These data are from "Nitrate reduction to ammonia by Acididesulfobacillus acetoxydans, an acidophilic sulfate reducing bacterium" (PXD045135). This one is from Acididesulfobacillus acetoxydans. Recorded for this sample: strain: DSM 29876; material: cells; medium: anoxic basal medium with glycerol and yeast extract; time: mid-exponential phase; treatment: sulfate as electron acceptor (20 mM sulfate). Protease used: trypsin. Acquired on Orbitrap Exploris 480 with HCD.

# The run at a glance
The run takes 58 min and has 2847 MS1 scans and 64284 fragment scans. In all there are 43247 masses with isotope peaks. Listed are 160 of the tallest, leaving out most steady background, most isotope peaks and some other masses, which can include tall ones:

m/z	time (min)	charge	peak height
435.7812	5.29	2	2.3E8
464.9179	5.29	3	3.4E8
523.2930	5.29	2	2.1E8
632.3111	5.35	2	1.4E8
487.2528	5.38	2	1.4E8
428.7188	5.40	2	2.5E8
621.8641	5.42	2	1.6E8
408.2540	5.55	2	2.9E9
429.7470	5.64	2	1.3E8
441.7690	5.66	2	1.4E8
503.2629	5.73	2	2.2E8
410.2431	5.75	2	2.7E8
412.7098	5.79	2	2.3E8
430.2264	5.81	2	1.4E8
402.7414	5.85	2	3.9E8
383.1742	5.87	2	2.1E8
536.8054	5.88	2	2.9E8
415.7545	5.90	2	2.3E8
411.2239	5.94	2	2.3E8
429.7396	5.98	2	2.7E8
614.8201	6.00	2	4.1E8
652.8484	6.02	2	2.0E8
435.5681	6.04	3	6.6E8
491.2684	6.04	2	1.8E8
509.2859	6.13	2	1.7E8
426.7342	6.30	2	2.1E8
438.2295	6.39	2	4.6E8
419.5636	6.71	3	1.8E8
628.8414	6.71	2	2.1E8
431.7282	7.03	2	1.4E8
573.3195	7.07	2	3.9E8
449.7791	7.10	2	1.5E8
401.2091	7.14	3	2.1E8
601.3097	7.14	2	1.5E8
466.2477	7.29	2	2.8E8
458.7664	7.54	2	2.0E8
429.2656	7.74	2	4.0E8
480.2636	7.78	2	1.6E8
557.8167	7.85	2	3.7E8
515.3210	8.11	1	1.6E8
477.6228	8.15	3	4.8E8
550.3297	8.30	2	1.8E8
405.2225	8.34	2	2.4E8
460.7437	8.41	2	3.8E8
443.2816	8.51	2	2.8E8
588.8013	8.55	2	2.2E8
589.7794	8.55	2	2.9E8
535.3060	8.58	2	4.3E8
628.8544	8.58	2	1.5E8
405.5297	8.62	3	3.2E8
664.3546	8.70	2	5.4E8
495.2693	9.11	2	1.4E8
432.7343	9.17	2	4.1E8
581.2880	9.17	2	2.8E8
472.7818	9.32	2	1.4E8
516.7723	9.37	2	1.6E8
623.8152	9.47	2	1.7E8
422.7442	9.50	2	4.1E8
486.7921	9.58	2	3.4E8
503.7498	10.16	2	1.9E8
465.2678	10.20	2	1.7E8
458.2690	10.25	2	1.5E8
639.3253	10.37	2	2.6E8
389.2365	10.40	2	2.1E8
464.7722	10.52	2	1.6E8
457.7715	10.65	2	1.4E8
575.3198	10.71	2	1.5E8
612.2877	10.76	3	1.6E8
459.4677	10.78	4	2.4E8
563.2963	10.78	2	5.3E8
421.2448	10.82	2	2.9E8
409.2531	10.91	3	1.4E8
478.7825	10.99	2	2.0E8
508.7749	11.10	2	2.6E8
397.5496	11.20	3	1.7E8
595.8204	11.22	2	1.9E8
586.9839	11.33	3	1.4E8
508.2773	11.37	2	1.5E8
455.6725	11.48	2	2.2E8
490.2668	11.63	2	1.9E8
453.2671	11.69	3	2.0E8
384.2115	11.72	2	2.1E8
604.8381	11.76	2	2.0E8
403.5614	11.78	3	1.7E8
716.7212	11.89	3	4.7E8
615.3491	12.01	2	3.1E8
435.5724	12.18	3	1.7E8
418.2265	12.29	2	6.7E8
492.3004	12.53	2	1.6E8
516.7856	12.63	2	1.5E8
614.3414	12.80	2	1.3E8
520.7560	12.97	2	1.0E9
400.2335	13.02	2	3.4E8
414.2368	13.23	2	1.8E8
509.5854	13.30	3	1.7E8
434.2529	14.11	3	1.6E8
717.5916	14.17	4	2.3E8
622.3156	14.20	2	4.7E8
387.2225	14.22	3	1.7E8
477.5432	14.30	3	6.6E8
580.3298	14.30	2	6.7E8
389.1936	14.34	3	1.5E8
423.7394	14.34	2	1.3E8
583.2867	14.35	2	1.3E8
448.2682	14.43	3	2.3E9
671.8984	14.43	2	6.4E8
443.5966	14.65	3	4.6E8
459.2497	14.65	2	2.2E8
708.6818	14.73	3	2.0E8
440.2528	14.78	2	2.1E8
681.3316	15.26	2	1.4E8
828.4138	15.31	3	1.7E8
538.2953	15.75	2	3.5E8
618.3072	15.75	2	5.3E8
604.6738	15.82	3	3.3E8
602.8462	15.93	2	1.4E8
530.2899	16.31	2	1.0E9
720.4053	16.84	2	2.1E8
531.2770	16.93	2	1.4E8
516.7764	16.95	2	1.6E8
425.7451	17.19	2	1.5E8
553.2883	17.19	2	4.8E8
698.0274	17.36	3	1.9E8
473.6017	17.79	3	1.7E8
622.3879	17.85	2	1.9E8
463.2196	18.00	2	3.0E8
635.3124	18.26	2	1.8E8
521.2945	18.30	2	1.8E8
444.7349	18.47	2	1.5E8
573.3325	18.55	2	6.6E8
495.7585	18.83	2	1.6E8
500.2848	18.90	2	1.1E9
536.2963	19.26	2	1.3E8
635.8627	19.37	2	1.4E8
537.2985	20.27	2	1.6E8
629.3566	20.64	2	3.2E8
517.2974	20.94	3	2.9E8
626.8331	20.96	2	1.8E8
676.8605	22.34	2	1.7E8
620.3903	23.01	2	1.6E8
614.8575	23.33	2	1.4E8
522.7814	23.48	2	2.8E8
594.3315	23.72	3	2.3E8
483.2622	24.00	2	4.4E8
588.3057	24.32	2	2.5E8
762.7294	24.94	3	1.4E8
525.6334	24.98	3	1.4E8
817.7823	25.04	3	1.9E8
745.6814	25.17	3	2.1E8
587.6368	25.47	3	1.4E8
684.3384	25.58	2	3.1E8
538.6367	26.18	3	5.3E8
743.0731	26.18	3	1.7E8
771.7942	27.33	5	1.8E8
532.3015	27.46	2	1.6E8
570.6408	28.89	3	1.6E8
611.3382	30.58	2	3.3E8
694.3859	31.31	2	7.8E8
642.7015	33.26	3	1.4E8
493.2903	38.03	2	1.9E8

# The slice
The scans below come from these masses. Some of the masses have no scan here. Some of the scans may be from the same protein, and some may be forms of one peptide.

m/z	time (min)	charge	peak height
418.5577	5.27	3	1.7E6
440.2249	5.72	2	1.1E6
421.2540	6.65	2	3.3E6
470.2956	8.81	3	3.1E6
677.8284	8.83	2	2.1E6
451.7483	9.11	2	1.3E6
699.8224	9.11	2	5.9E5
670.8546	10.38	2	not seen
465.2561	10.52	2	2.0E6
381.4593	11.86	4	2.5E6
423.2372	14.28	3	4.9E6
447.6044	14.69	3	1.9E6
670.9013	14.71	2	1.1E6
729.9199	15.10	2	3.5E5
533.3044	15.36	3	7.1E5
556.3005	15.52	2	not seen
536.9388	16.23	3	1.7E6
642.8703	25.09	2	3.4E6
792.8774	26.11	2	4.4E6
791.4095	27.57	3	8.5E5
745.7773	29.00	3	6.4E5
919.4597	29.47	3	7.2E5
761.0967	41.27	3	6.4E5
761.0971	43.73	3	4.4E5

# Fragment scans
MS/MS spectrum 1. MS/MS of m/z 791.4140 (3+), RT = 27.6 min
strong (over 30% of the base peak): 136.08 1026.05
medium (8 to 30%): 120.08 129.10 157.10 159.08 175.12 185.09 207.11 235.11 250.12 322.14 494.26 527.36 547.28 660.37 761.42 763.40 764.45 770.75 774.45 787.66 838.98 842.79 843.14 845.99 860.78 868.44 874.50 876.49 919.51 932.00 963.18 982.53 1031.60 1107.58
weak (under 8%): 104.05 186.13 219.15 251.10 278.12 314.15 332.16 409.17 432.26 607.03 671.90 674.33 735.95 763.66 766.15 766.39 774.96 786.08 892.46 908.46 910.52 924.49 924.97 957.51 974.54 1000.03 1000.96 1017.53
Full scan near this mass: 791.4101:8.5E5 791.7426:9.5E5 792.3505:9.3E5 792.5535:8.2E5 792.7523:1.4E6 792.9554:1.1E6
Peak annotations: 527.36 y5; 774.45 y14^2+; 838.98 y15^2+ +E; 874.50 y16^2+ +A; 932.00 y17^2+ +D; 982.53 y18^2+ +T; 1026.05 y19^2+ +S; 1107.58 y20^2+ +Y; 159.08 b2 +TG; 322.14 b3 +Y; 129.10 y1-18; 186.13 y2-18; 1017.53 y19-17^2+; 136.08 Imm-Y
Call: TGYSTDAETLEELRAAHPLIGK (0.90)
From: DNA polymerase I (polA, A0A8S0WPX1)

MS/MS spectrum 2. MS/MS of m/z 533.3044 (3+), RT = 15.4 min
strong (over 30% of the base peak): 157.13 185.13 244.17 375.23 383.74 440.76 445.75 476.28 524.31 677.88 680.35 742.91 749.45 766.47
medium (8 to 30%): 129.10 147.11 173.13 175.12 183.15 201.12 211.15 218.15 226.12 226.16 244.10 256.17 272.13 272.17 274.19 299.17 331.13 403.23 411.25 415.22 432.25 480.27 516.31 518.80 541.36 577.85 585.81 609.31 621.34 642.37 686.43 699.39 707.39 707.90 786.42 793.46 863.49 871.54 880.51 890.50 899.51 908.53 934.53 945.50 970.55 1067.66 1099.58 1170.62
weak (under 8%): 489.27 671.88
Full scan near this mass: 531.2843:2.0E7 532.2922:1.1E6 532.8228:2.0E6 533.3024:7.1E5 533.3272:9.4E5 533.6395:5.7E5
Peak annotations: 147.11 y1 +K; 218.15 y2 +A; 403.23 y4 +GQ; 516.31 y5 +L; 686.43 y7 +AV; 871.54 y9 +GK; 1067.66 y11 +PV; 577.85 y12^2+ +S; 642.37 y13^2+ +E; 699.39 y14^2+ +N; 742.91 y15^2+ +S; 201.12 b2 +IS; 129.10 y1-18; 173.13 a2
Call: ISNESPVGKAVLGQAK (0.99)
From: Transcription elongation factor GreA (greA, A0A8S0XAJ1)

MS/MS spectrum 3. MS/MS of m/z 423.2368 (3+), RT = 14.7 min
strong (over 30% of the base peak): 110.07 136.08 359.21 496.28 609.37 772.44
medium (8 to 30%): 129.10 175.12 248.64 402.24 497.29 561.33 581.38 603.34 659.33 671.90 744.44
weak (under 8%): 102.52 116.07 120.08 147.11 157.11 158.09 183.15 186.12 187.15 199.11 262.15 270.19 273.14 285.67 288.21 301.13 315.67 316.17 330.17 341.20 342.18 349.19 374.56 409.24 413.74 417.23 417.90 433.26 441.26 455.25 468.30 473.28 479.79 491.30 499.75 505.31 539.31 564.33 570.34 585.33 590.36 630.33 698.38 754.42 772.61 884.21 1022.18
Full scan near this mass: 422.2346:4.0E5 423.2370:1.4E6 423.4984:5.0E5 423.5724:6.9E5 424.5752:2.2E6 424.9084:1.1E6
Peak annotations: 175.12 y1 +R; 262.15 y2 +S; 359.21 y3 +P; 248.64 y4^2+ +H; 659.33 y5 +Y; 330.17 y5^2+; 499.75 y8^2+ +PEL; 270.19 b2 +RI; 609.37 b5 +PEL; 772.44 b6 +Y; 455.25 b7^2+ +H; 157.11 y1-18; 158.09 y1-17; 341.20 y3-18; 342.18 y3-17; 754.42 b6-18; 581.38 a5; 744.44 a6; 417.23 precursor-18^3+; 273.14 int YH-28; 301.13 int YH; 110.07 Imm-H; 136.08 Imm-Y
Call: RIPELYHPSR (0.99)
From: DNA polymerase I (polA, A0A8S0WPX1)

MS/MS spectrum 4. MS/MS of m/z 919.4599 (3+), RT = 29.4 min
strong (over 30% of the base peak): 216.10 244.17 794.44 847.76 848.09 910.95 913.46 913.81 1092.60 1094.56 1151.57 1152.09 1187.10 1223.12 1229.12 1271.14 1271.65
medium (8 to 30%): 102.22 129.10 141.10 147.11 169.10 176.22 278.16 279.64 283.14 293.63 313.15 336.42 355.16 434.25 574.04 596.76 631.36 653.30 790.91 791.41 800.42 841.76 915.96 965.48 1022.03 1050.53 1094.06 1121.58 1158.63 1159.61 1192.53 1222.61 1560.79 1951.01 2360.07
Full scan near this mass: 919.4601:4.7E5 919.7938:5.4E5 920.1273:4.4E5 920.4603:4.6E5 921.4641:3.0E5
Peak annotations: 147.11 y1 +K; 244.17 y2 +P; 794.44 y8; 1092.60 y12; 915.96 y20^2+; 965.48 y21^2+ +V; 1022.03 y22^2+ +I; 1050.53 y23^2+ +G; 1094.06 y24^2+ +S; 1151.57 y25^2+ +D; 1187.10 y26^2+ +A; 1222.61 y27^2+ +A; 1271.14 y28^2+ +P; 847.76 y28^3+; 216.10 b2 +TN; 313.15 b3 +P; 129.10 y1-18; 913.46 precursor-18^3+; 283.14 int NPA; 355.16 int PAAD; 848.09 y28^3+ M+1; 1094.56 y24^2+ M+1; 1223.12 y27^2+ M+1; 1271.65 y28^2+ M+1
Call: TNPAADSGIVTEGGFGPAGGALPEAGPVPK and a sodium ion in place of a proton (+21.982 Da), position not fixed by the fragments (0.40)
From: DNA polymerase I (polA, A0A8S0WPX1), if the peptide is right

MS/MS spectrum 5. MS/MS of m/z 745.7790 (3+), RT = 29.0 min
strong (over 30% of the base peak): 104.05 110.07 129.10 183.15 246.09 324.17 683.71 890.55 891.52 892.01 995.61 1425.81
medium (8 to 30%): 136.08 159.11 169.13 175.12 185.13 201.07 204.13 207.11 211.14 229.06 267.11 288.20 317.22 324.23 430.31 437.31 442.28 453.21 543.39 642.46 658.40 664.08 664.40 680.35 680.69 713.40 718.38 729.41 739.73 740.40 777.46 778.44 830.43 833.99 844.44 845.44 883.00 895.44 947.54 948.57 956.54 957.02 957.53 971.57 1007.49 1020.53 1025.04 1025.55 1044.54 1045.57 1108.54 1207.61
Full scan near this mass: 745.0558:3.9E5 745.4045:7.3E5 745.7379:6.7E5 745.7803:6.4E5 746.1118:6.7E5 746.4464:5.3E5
Peak annotations: 204.13 y2 +GK; 317.22 y3 +L; 159.11 y3^2+; 430.31 y4 +L; 543.39 y5 +I; 642.46 y6 +V; 1425.81 y14; 713.40 y14^2+; 777.46 y15^2+ +K; 833.99 y16^2+ +L; 890.55 y17^2+ +L; 995.61 y19^2+ +PI; 664.08 y19^3+; 246.09 b2 +MN; 129.10 y1-18; 229.06 b2-17; 324.23 int PIL; 437.31 int PILL; 104.05 Imm-M
Call: MNPILLKPTGQANSQVILLGK (0.90)
From: Cobyric acid synthase (cobQ, A0A8S0W8L8)
Probable second peptide in the scan: SVHEPLQTGLKSIDGMVPIGR (3+), giving 175.12 y1; 324.17 b3; 442.28 y4; 453.21 b4; 729.41 y7; 844.44 y8

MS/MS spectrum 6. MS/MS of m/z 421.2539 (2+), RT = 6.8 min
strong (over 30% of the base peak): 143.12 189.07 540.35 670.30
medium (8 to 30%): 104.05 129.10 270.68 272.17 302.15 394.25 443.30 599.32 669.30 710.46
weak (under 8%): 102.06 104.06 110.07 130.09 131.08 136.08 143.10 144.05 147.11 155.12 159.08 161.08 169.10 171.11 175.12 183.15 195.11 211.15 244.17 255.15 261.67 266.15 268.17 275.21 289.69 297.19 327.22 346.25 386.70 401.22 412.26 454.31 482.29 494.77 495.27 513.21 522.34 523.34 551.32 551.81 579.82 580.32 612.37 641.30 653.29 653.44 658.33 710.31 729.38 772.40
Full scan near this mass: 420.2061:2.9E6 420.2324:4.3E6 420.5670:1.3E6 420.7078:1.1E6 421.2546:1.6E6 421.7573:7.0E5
Peak annotations: 147.11 y1 +K; 275.21 y2 +K; 346.25 y3 +A; 443.30 y4 +P; 540.35 y5 +P; 270.68 y5^2+; 653.44 y6 +L; 327.22 y6^2+; 710.46 y7 +G; 189.07 b2 +MG; 302.15 b3 +L; 129.10 y1-18; 130.09 y1-17; 161.08 a2; 143.12 int GL-28; 169.10 int PA; 171.11 int GL; 183.15 int LP-28; 195.11 int PP; 211.15 int LP; 268.17 int GLP; 297.19 int PAK; 394.25 int PPAK; 104.05 Imm-M
Call: MGLPPAKK (0.99)
From: DNA polymerase I (polA, A0A8S0WPX1)

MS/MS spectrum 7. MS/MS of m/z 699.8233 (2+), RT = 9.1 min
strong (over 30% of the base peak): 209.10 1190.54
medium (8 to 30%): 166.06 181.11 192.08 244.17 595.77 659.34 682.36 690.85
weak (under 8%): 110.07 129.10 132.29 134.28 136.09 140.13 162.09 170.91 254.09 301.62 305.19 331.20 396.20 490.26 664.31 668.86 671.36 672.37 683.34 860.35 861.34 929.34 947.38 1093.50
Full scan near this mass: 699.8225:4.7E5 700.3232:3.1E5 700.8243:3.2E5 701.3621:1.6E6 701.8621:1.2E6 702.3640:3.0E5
Peak annotations: 244.17 y2 +PK; 331.20 y3 +S; 659.34 y6 +QAE; 1190.54 y11; 595.77 y11^2+; 209.10 b2 +AH; 129.10 y1-18; 181.11 a2; 110.07 Imm-H
Call: AHPGDFDQAESPK (0.90)
From: CoB--CoM heterodisulfide reductase subunit B 1 (DEACI_0471, A0A8S0WE42)

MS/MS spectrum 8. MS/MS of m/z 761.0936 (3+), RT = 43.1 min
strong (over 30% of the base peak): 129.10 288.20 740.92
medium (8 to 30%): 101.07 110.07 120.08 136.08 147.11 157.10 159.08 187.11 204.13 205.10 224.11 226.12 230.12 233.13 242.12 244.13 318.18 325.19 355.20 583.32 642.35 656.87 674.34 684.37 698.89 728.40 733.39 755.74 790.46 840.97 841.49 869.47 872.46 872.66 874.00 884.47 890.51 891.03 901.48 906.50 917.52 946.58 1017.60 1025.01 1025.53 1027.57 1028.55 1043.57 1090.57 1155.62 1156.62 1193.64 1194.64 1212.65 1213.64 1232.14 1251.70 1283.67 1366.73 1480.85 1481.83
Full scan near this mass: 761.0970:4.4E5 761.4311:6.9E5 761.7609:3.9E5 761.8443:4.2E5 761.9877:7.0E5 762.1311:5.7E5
Peak annotations: 288.20 y2 +IR; 906.50 y7; 1043.57 y8 +H; 656.87 y11^2+ +GVL; 1480.85 y13 +PA; 740.92 y13^2+; 790.46 y14^2+ +V; 840.97 y15^2+ +T; 890.51 y16^2+ +V; 159.08 b2 +GT; 1366.73 y12-17; 242.12 b3-18; 355.20 b4-18; 583.32 b6-18; 684.37 b7-18; 226.12 int PAG; 325.19 int VPAG; 101.07 Imm-Q; 110.07 Imm-H; 136.08 Imm-Y
Call: GTTLEVTVPAGVLHYQIVDIR (0.90)
From: Transcription elongation factor GreA (greA, A0A8S0XAJ1)

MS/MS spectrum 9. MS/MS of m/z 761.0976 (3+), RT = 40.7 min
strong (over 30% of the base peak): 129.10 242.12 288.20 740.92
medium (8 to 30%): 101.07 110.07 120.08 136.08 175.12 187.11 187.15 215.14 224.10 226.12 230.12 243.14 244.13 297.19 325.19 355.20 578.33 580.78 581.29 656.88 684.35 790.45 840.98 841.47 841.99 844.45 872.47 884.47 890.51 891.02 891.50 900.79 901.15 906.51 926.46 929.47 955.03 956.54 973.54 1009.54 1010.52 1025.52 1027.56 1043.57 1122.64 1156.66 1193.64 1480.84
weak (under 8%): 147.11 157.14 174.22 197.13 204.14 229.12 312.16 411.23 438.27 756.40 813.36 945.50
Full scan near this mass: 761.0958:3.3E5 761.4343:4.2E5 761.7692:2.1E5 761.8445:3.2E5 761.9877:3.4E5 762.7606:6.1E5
The same precursor as scan 8, but 2 min earlier. The peaks in common include that scan's y7, y8, y11^2+, y13, y13^2+, y14^2+, y15^2+ and y16^2+.
Peak annotations: 175.12 y1 +R; 288.20 y2 +I; 906.51 y7; 1043.57 y8 +H; 1156.66 y9 +L; 656.88 y11^2+ +GV; 1480.84 y13 +PA; 740.92 y13^2+; 790.45 y14^2+ +V; 840.98 y15^2+ +T; 890.51 y16^2+ +V; 955.03 y17^2+ +E; 243.14 y4-17^2+; 242.12 b3-18; 355.20 b4-18; 187.15 int TL-28; 197.13 int VP; 215.14 int TL; 226.12 int PAG; 229.12 int EV; 325.19 int VPAG; 438.27 int PAGVL; 101.07 Imm-Q; 110.07 Imm-H; 136.08 Imm-Y; 891.02 y16^2+ M+1
Call: GTTLEVTVPAGVLHYQIVDIR (0.99)
From: Transcription elongation factor GreA (greA, A0A8S0XAJ1)

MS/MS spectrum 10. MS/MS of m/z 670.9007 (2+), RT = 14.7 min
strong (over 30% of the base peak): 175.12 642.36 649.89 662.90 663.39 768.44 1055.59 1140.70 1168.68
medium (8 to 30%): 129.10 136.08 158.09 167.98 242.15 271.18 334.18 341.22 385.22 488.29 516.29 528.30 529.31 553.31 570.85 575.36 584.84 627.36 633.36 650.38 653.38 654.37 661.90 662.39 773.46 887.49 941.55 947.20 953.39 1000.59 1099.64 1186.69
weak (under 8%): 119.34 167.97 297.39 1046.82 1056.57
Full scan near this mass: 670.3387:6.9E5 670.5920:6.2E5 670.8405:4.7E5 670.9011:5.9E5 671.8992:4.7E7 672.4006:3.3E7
Peak annotations: 175.12 y1 +R; 529.31 y5; 1000.59 y9; 242.15 b2 +QL; 341.22 b3 +V; 158.09 y1-17; 768.44 y7-18; 661.90 precursor-18^2+; 662.39 precursor-17^2+
Call: QLVLTEKPSVAR (0.90)
From: DNA topoisomerase 3 (topB, A0A8S0VX17)

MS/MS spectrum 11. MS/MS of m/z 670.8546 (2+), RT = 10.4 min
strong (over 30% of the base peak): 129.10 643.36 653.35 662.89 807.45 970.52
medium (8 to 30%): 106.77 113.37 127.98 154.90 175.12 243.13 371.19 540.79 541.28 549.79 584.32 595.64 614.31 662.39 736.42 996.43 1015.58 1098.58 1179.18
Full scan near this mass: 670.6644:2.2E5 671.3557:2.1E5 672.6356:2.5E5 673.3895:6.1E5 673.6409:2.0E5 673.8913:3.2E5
Peak annotations: 175.12 y1 +R; 736.42 y6; 807.45 y7 +A; 970.52 y8 +Y; 1098.58 y9 +Q; 549.79 y9^2+; 614.31 y10^2+ +E; 243.13 b2 +IE; 371.19 b3 +Q; 541.28 y9-17^2+
Call: IEQYAAYKAQR (0.99)
From: DNA polymerase I (polA, A0A8S0WPX1)

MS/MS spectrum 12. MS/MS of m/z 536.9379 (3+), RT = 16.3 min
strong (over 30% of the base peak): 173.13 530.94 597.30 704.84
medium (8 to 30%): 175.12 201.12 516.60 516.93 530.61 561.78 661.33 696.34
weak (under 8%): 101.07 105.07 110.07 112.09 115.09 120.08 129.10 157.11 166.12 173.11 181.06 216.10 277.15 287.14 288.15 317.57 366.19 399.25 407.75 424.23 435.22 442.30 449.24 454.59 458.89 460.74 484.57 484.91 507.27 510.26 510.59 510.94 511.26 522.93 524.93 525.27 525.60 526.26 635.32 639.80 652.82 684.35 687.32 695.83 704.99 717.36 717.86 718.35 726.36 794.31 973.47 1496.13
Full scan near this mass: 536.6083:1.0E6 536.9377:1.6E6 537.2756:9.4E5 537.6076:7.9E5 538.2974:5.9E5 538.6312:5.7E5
Peak annotations: 175.12 y1 +R; 507.27 y4 +AFN; 635.32 y5 +Q; 460.74 y7^2+ +RE; 526.26 y8^2+ +M; 561.78 y9^2+ +A; 597.30 y10^2+ +A; 661.33 y11^2+ +Q; 704.84 y12^2+ +S; 201.12 b2 +SL; 288.15 b3 +S; 157.11 y1-18; 652.82 y11-17^2+; 695.83 y12-18^2+; 696.34 y12-17^2+; 173.13 a2; 530.94 precursor-18^3+; 216.10 int SQ; 287.14 int SQA; 101.07 Imm-Q; 112.09 Imm-R-17; 120.08 Imm-F
Call: SLSQAAMREQAFNR (0.99)
From: Cobyric acid synthase (cobQ, A0A8S0W8L8)

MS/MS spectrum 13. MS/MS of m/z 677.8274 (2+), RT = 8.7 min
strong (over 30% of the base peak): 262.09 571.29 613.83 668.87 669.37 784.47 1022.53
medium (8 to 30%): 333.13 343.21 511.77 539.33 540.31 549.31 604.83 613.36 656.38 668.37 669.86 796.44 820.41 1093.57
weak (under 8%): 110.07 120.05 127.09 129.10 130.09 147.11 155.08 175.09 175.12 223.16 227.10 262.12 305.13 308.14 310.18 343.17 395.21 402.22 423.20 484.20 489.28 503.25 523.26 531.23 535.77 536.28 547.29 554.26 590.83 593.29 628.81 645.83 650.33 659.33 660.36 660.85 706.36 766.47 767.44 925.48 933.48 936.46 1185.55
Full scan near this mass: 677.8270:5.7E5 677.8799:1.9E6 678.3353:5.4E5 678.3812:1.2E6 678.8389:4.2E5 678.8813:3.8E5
Peak annotations: 175.12 y1 +R; 343.21 y3 +PA; 539.33 y5 +PV; 668.37 y6 +E; 796.44 y7 +Q; 925.48 y8 +E; 1022.53 y9 +P; 511.77 y9^2+; 1093.57 y10 +A; 547.29 y10^2+; 262.09 b3 +GGM(ox); 333.13 b4 +A; 503.25 y9-17^2+; 305.13 a4; 645.83 precursor-64^2+; 484.20 int PEQE
Call: GGM(ox)APEQEPVPAR (0.99)
From: DNA polymerase I (polA, A0A8S0WPX1)

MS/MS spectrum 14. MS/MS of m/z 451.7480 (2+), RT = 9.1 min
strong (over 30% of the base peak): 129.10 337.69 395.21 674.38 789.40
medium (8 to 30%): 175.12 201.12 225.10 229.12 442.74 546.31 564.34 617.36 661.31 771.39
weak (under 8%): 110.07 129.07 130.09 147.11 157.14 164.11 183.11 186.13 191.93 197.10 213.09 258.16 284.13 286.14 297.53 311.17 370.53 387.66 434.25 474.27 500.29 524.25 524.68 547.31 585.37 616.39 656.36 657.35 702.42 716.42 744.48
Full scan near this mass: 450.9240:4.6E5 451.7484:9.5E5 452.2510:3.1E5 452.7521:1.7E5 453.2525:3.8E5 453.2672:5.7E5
Peak annotations: 147.11 y1 +K; 546.31 y4 +GRW; 617.36 y5 +A; 674.38 y6 +G; 337.69 y6^2+; 789.40 y7 +D; 395.21 y7^2+; 229.12 b2 +ID; 286.14 b3 +G; 129.10 y1-18; 130.09 y1-17; 657.35 y6-17; 771.39 y7-18; 201.12 a2; 442.74 precursor-18^2+; 129.07 int GA
Call: IDGAGRWK (0.99)
From: Binding-protein-dependent transport system inner membrane component (DEACI_1308, A0A8S0Y2D3)

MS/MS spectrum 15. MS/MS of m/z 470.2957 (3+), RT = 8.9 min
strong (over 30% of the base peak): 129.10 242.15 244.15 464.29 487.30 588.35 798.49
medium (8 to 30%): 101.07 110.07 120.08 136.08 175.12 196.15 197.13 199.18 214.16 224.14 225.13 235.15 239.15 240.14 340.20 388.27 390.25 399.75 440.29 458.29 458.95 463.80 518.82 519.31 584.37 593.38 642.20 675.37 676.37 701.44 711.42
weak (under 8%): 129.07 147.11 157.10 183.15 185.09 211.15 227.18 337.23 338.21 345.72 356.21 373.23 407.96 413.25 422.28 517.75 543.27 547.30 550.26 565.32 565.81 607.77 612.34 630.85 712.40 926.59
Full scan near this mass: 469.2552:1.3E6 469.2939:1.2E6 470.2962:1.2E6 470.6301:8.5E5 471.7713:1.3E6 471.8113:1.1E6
Peak annotations: 175.12 y1 +R; 390.25 y3 +SK; 487.30 y4 +P; 244.15 y4^2+; 588.35 y5 +T; 701.44 y6 +L; 798.49 y7 +P; 399.75 y7^2+; 463.80 y8^2+ +K; 584.37 y10^2+ +LQ; 242.15 b2 +QI; 235.15 y4-18^2+; 518.82 y9-18^2+; 519.31 y9-17^2+; 224.14 b2-18; 225.13 b2-17; 337.23 b3-18; 338.21 b3-17; 593.38 b5-18; 345.72 b6-18^2+; 101.07 a1; 214.16 a2; 464.29 precursor-18^3+; 157.10 int PS-28; 183.15 int PL-28; 185.09 int PS; 199.18 int IL-28; 211.15 int PL; 227.18 int IL; 440.29 int KPLT
Call: QILQKPLTPSKR (0.99)
From: DNA topoisomerase 3 (topB, A0A8S0VX17)

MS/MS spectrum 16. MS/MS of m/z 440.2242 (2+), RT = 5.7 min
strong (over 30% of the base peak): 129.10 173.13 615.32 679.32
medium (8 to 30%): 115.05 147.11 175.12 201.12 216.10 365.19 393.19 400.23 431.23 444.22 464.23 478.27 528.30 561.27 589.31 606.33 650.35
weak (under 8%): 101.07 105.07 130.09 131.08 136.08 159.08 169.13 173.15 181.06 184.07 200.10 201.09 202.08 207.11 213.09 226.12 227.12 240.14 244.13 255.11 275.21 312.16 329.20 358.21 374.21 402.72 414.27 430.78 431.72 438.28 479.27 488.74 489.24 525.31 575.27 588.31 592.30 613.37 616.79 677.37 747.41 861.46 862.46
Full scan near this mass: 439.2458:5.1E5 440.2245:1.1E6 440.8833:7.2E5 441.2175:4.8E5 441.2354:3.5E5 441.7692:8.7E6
Peak annotations: 175.12 y1 +R; 393.19 y3 +AM(ox); 464.23 y4 +A; 592.30 y5 +Q; 679.32 y6 +S; 201.12 b2 +SL; 329.20 y3-64; 400.23 y4-64; 528.30 y5-64; 575.27 y5-17; 615.32 y6-64; 173.13 a2; 101.07 Imm-Q
Call: SLSQAAM(ox)R (0.90)
From: Cobyric acid synthase (cobQ, A0A8S0W8L8)

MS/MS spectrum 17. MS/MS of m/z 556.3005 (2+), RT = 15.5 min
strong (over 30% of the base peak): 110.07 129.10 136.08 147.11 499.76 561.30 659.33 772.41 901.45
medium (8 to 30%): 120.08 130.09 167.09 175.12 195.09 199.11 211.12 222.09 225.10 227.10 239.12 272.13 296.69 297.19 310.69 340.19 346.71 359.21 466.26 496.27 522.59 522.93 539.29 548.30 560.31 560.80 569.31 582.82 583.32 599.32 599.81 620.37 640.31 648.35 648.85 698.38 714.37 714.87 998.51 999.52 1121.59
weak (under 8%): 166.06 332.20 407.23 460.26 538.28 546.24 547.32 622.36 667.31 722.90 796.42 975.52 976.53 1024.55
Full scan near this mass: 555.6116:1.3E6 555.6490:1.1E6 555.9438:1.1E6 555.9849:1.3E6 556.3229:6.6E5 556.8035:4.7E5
Against scan 3, this peptide measures about 156.10 Da lighter. The peaks in common include scan 3's y1, y3, y5 and y8^2+.
Peak annotations: 175.12 y1 +R; 359.21 y3 +PS; 496.27 y4 +H; 659.33 y5 +Y; 772.41 y6 +L; 901.45 y7 +E; 998.51 y8 +P; 499.76 y8^2+; 340.19 b3 +IPE; 640.31 int PELYH; 110.07 Imm-H; 136.08 Imm-Y
Call: IPELYHPSR (0.99)
From: DNA polymerase I (polA, A0A8S0WPX1)

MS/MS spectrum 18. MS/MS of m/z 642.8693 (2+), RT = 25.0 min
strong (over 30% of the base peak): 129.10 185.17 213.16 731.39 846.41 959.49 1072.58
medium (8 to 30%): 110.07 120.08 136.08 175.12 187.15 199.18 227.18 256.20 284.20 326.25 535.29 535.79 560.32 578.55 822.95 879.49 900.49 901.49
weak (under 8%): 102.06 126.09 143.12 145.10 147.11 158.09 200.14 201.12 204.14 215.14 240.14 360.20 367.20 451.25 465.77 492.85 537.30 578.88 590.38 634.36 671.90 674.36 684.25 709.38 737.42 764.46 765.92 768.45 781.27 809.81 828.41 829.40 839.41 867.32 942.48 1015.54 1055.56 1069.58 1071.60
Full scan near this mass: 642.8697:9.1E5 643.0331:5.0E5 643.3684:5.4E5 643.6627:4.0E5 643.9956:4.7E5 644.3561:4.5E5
Peak annotations: 175.12 y1 +R; 360.20 y3 +AN; 560.32 y5 +SL; 674.36 y6 +N; 731.39 y7 +G; 846.41 y8 +D; 959.49 y9 +L; 1072.58 y10 +I; 213.16 b2 +IV; 326.25 b3 +I; 158.09 y1-17; 828.41 y8-18; 942.48 y9-17; 1055.56 y10-17; 185.17 a2; 634.36 precursor-17^2+; 199.18 int IL-28; 201.12 int SL; 227.18 int IL
Call: IVILDGNSLANR (0.99)
From: DNA polymerase I (polA, A0A8S0WPX1)

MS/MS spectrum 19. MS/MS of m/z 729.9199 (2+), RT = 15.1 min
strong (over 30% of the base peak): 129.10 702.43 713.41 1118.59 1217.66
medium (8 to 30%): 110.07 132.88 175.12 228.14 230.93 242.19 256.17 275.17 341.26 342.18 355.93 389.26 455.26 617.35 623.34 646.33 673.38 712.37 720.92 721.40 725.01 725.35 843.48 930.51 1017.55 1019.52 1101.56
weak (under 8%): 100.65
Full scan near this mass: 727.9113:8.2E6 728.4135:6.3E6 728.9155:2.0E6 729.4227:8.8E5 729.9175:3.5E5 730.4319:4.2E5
Peak annotations: 175.12 y1 +R; 843.48 y7; 930.51 y8 +S; 1017.55 y9 +S; 1118.59 y10 +T; 1217.66 y11 +V; 673.38 y12^2+ +K; 242.19 b2 +IK; 341.26 b3 +V; 712.37 y6-18; 1101.56 y10-17; 720.92 precursor-18^2+; 721.40 precursor-17^2+
Call: IKVTSSIQGEQIR (0.99)
From: Nucleotide-binding protein DEACI_0378 (DEACI_0378, A0A8S0VY17)

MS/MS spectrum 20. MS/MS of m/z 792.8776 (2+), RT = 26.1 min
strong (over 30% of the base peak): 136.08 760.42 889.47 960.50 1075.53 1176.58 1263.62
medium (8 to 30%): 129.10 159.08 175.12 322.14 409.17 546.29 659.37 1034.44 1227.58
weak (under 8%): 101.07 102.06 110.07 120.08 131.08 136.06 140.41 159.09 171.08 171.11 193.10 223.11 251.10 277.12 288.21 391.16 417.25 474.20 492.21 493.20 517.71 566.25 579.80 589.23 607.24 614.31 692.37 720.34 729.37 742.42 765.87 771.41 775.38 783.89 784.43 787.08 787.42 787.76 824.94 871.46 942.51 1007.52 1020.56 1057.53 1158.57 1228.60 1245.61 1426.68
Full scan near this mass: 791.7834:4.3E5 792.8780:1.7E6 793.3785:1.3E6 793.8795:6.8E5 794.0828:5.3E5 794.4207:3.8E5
Peak annotations: 175.12 y1 +R; 288.21 y2 +L; 417.25 y3 +E; 546.29 y4 +E; 659.37 y5 +L; 760.42 y6 +T; 889.47 y7 +E; 960.50 y8 +A; 1075.53 y9 +D; 1176.58 y10 +T; 1263.62 y11 +S; 1426.68 y12 +Y; 159.08 b2 +TG; 322.14 b3 +Y; 409.17 b4 +S; 742.42 y6-18; 871.46 y7-18; 1158.57 y10-18; 1245.61 y11-18; 391.16 b4-18; 492.21 b5-18; 607.24 b6-18; 131.08 a2; 223.11 int YS-28; 251.10 int YS; 102.06 Imm-E; 136.08 Imm-Y
Call: TGYSTDAETLEELR (0.99)
From: DNA polymerase I (polA, A0A8S0WPX1)

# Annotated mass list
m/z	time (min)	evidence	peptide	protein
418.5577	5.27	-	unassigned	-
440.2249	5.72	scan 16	SLSQAAM(ox)R	cobQ
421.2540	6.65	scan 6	MGLPPAKK	polA
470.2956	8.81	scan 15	QILQKPLTPSKR	topB
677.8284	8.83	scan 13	GGM(ox)APEQEPVPAR	polA
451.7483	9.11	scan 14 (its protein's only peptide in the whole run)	IDGAGRWK	Binding-protein-dependent transport system inner membrane component (A0A8S0Y2D3) (rests on one peptide)
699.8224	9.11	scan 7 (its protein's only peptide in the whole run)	AHPGDFDQAESPK	CoB--CoM heterodisulfide reductase subunit B 1 (A0A8S0WE42) (rests on one peptide)
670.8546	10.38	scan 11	IEQYAAYKAQR	polA
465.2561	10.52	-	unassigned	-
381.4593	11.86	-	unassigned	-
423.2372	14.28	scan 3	RIPELYHPSR	polA
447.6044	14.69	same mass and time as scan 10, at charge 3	QLVLTEKPSVAR	topB
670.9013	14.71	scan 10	QLVLTEKPSVAR	topB
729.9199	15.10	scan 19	IKVTSSIQGEQIR	Nucleotide-binding protein DEACI_0378 (A0A8S0VY17)
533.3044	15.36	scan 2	ISNESPVGKAVLGQAK	greA
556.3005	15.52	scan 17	IPELYHPSR	polA
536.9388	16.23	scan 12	SLSQAAMREQAFNR	cobQ
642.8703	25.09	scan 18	IVILDGNSLANR	polA
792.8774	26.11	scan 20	TGYSTDAETLEELR	polA
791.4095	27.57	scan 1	TGYSTDAETLEELRAAHPLIGK	polA
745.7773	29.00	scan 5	MNPILLKPTGQANSQVILLGK	cobQ
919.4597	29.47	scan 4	TNPAADSGIVTEGGFGPAGGALPEAGPVPK with a sodium ion in place of a proton (+21.982 Da) (unlocalised) (only a guess)	polA, if the peptide is right
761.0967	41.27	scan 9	GTTLEVTVPAGVLHYQIVDIR	greA
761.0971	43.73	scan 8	GTTLEVTVPAGVLHYQIVDIR	greA

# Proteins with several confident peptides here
- Scans 1, 3, 6, 11, 13, 17, 18 and 20: 8 peptides of DNA polymerase I (polA, A0A8S0WPX1). These scans cover residues 4-15, 66-76, 343-355, 658-665, 668-689 and 886-895 of its 991 residues. Scan 4 may belong here too.
- Scans 2, 8 and 9: 2 peptides of Transcription elongation factor GreA (greA, A0A8S0XAJ1). These scans cover residues 120-156 of its 156 residues.
- Scans 5, 12 and 16: 3 peptides of Cobyric acid synthase (cobQ, A0A8S0W8L8). These scans cover residues 286-306 and 698-711 of its 731 residues.
- Scans 10 and 15: 2 peptides of DNA topoisomerase 3 (topB, A0A8S0VX17). These scans cover residues 3-14 and 341-352 of its 690 residues.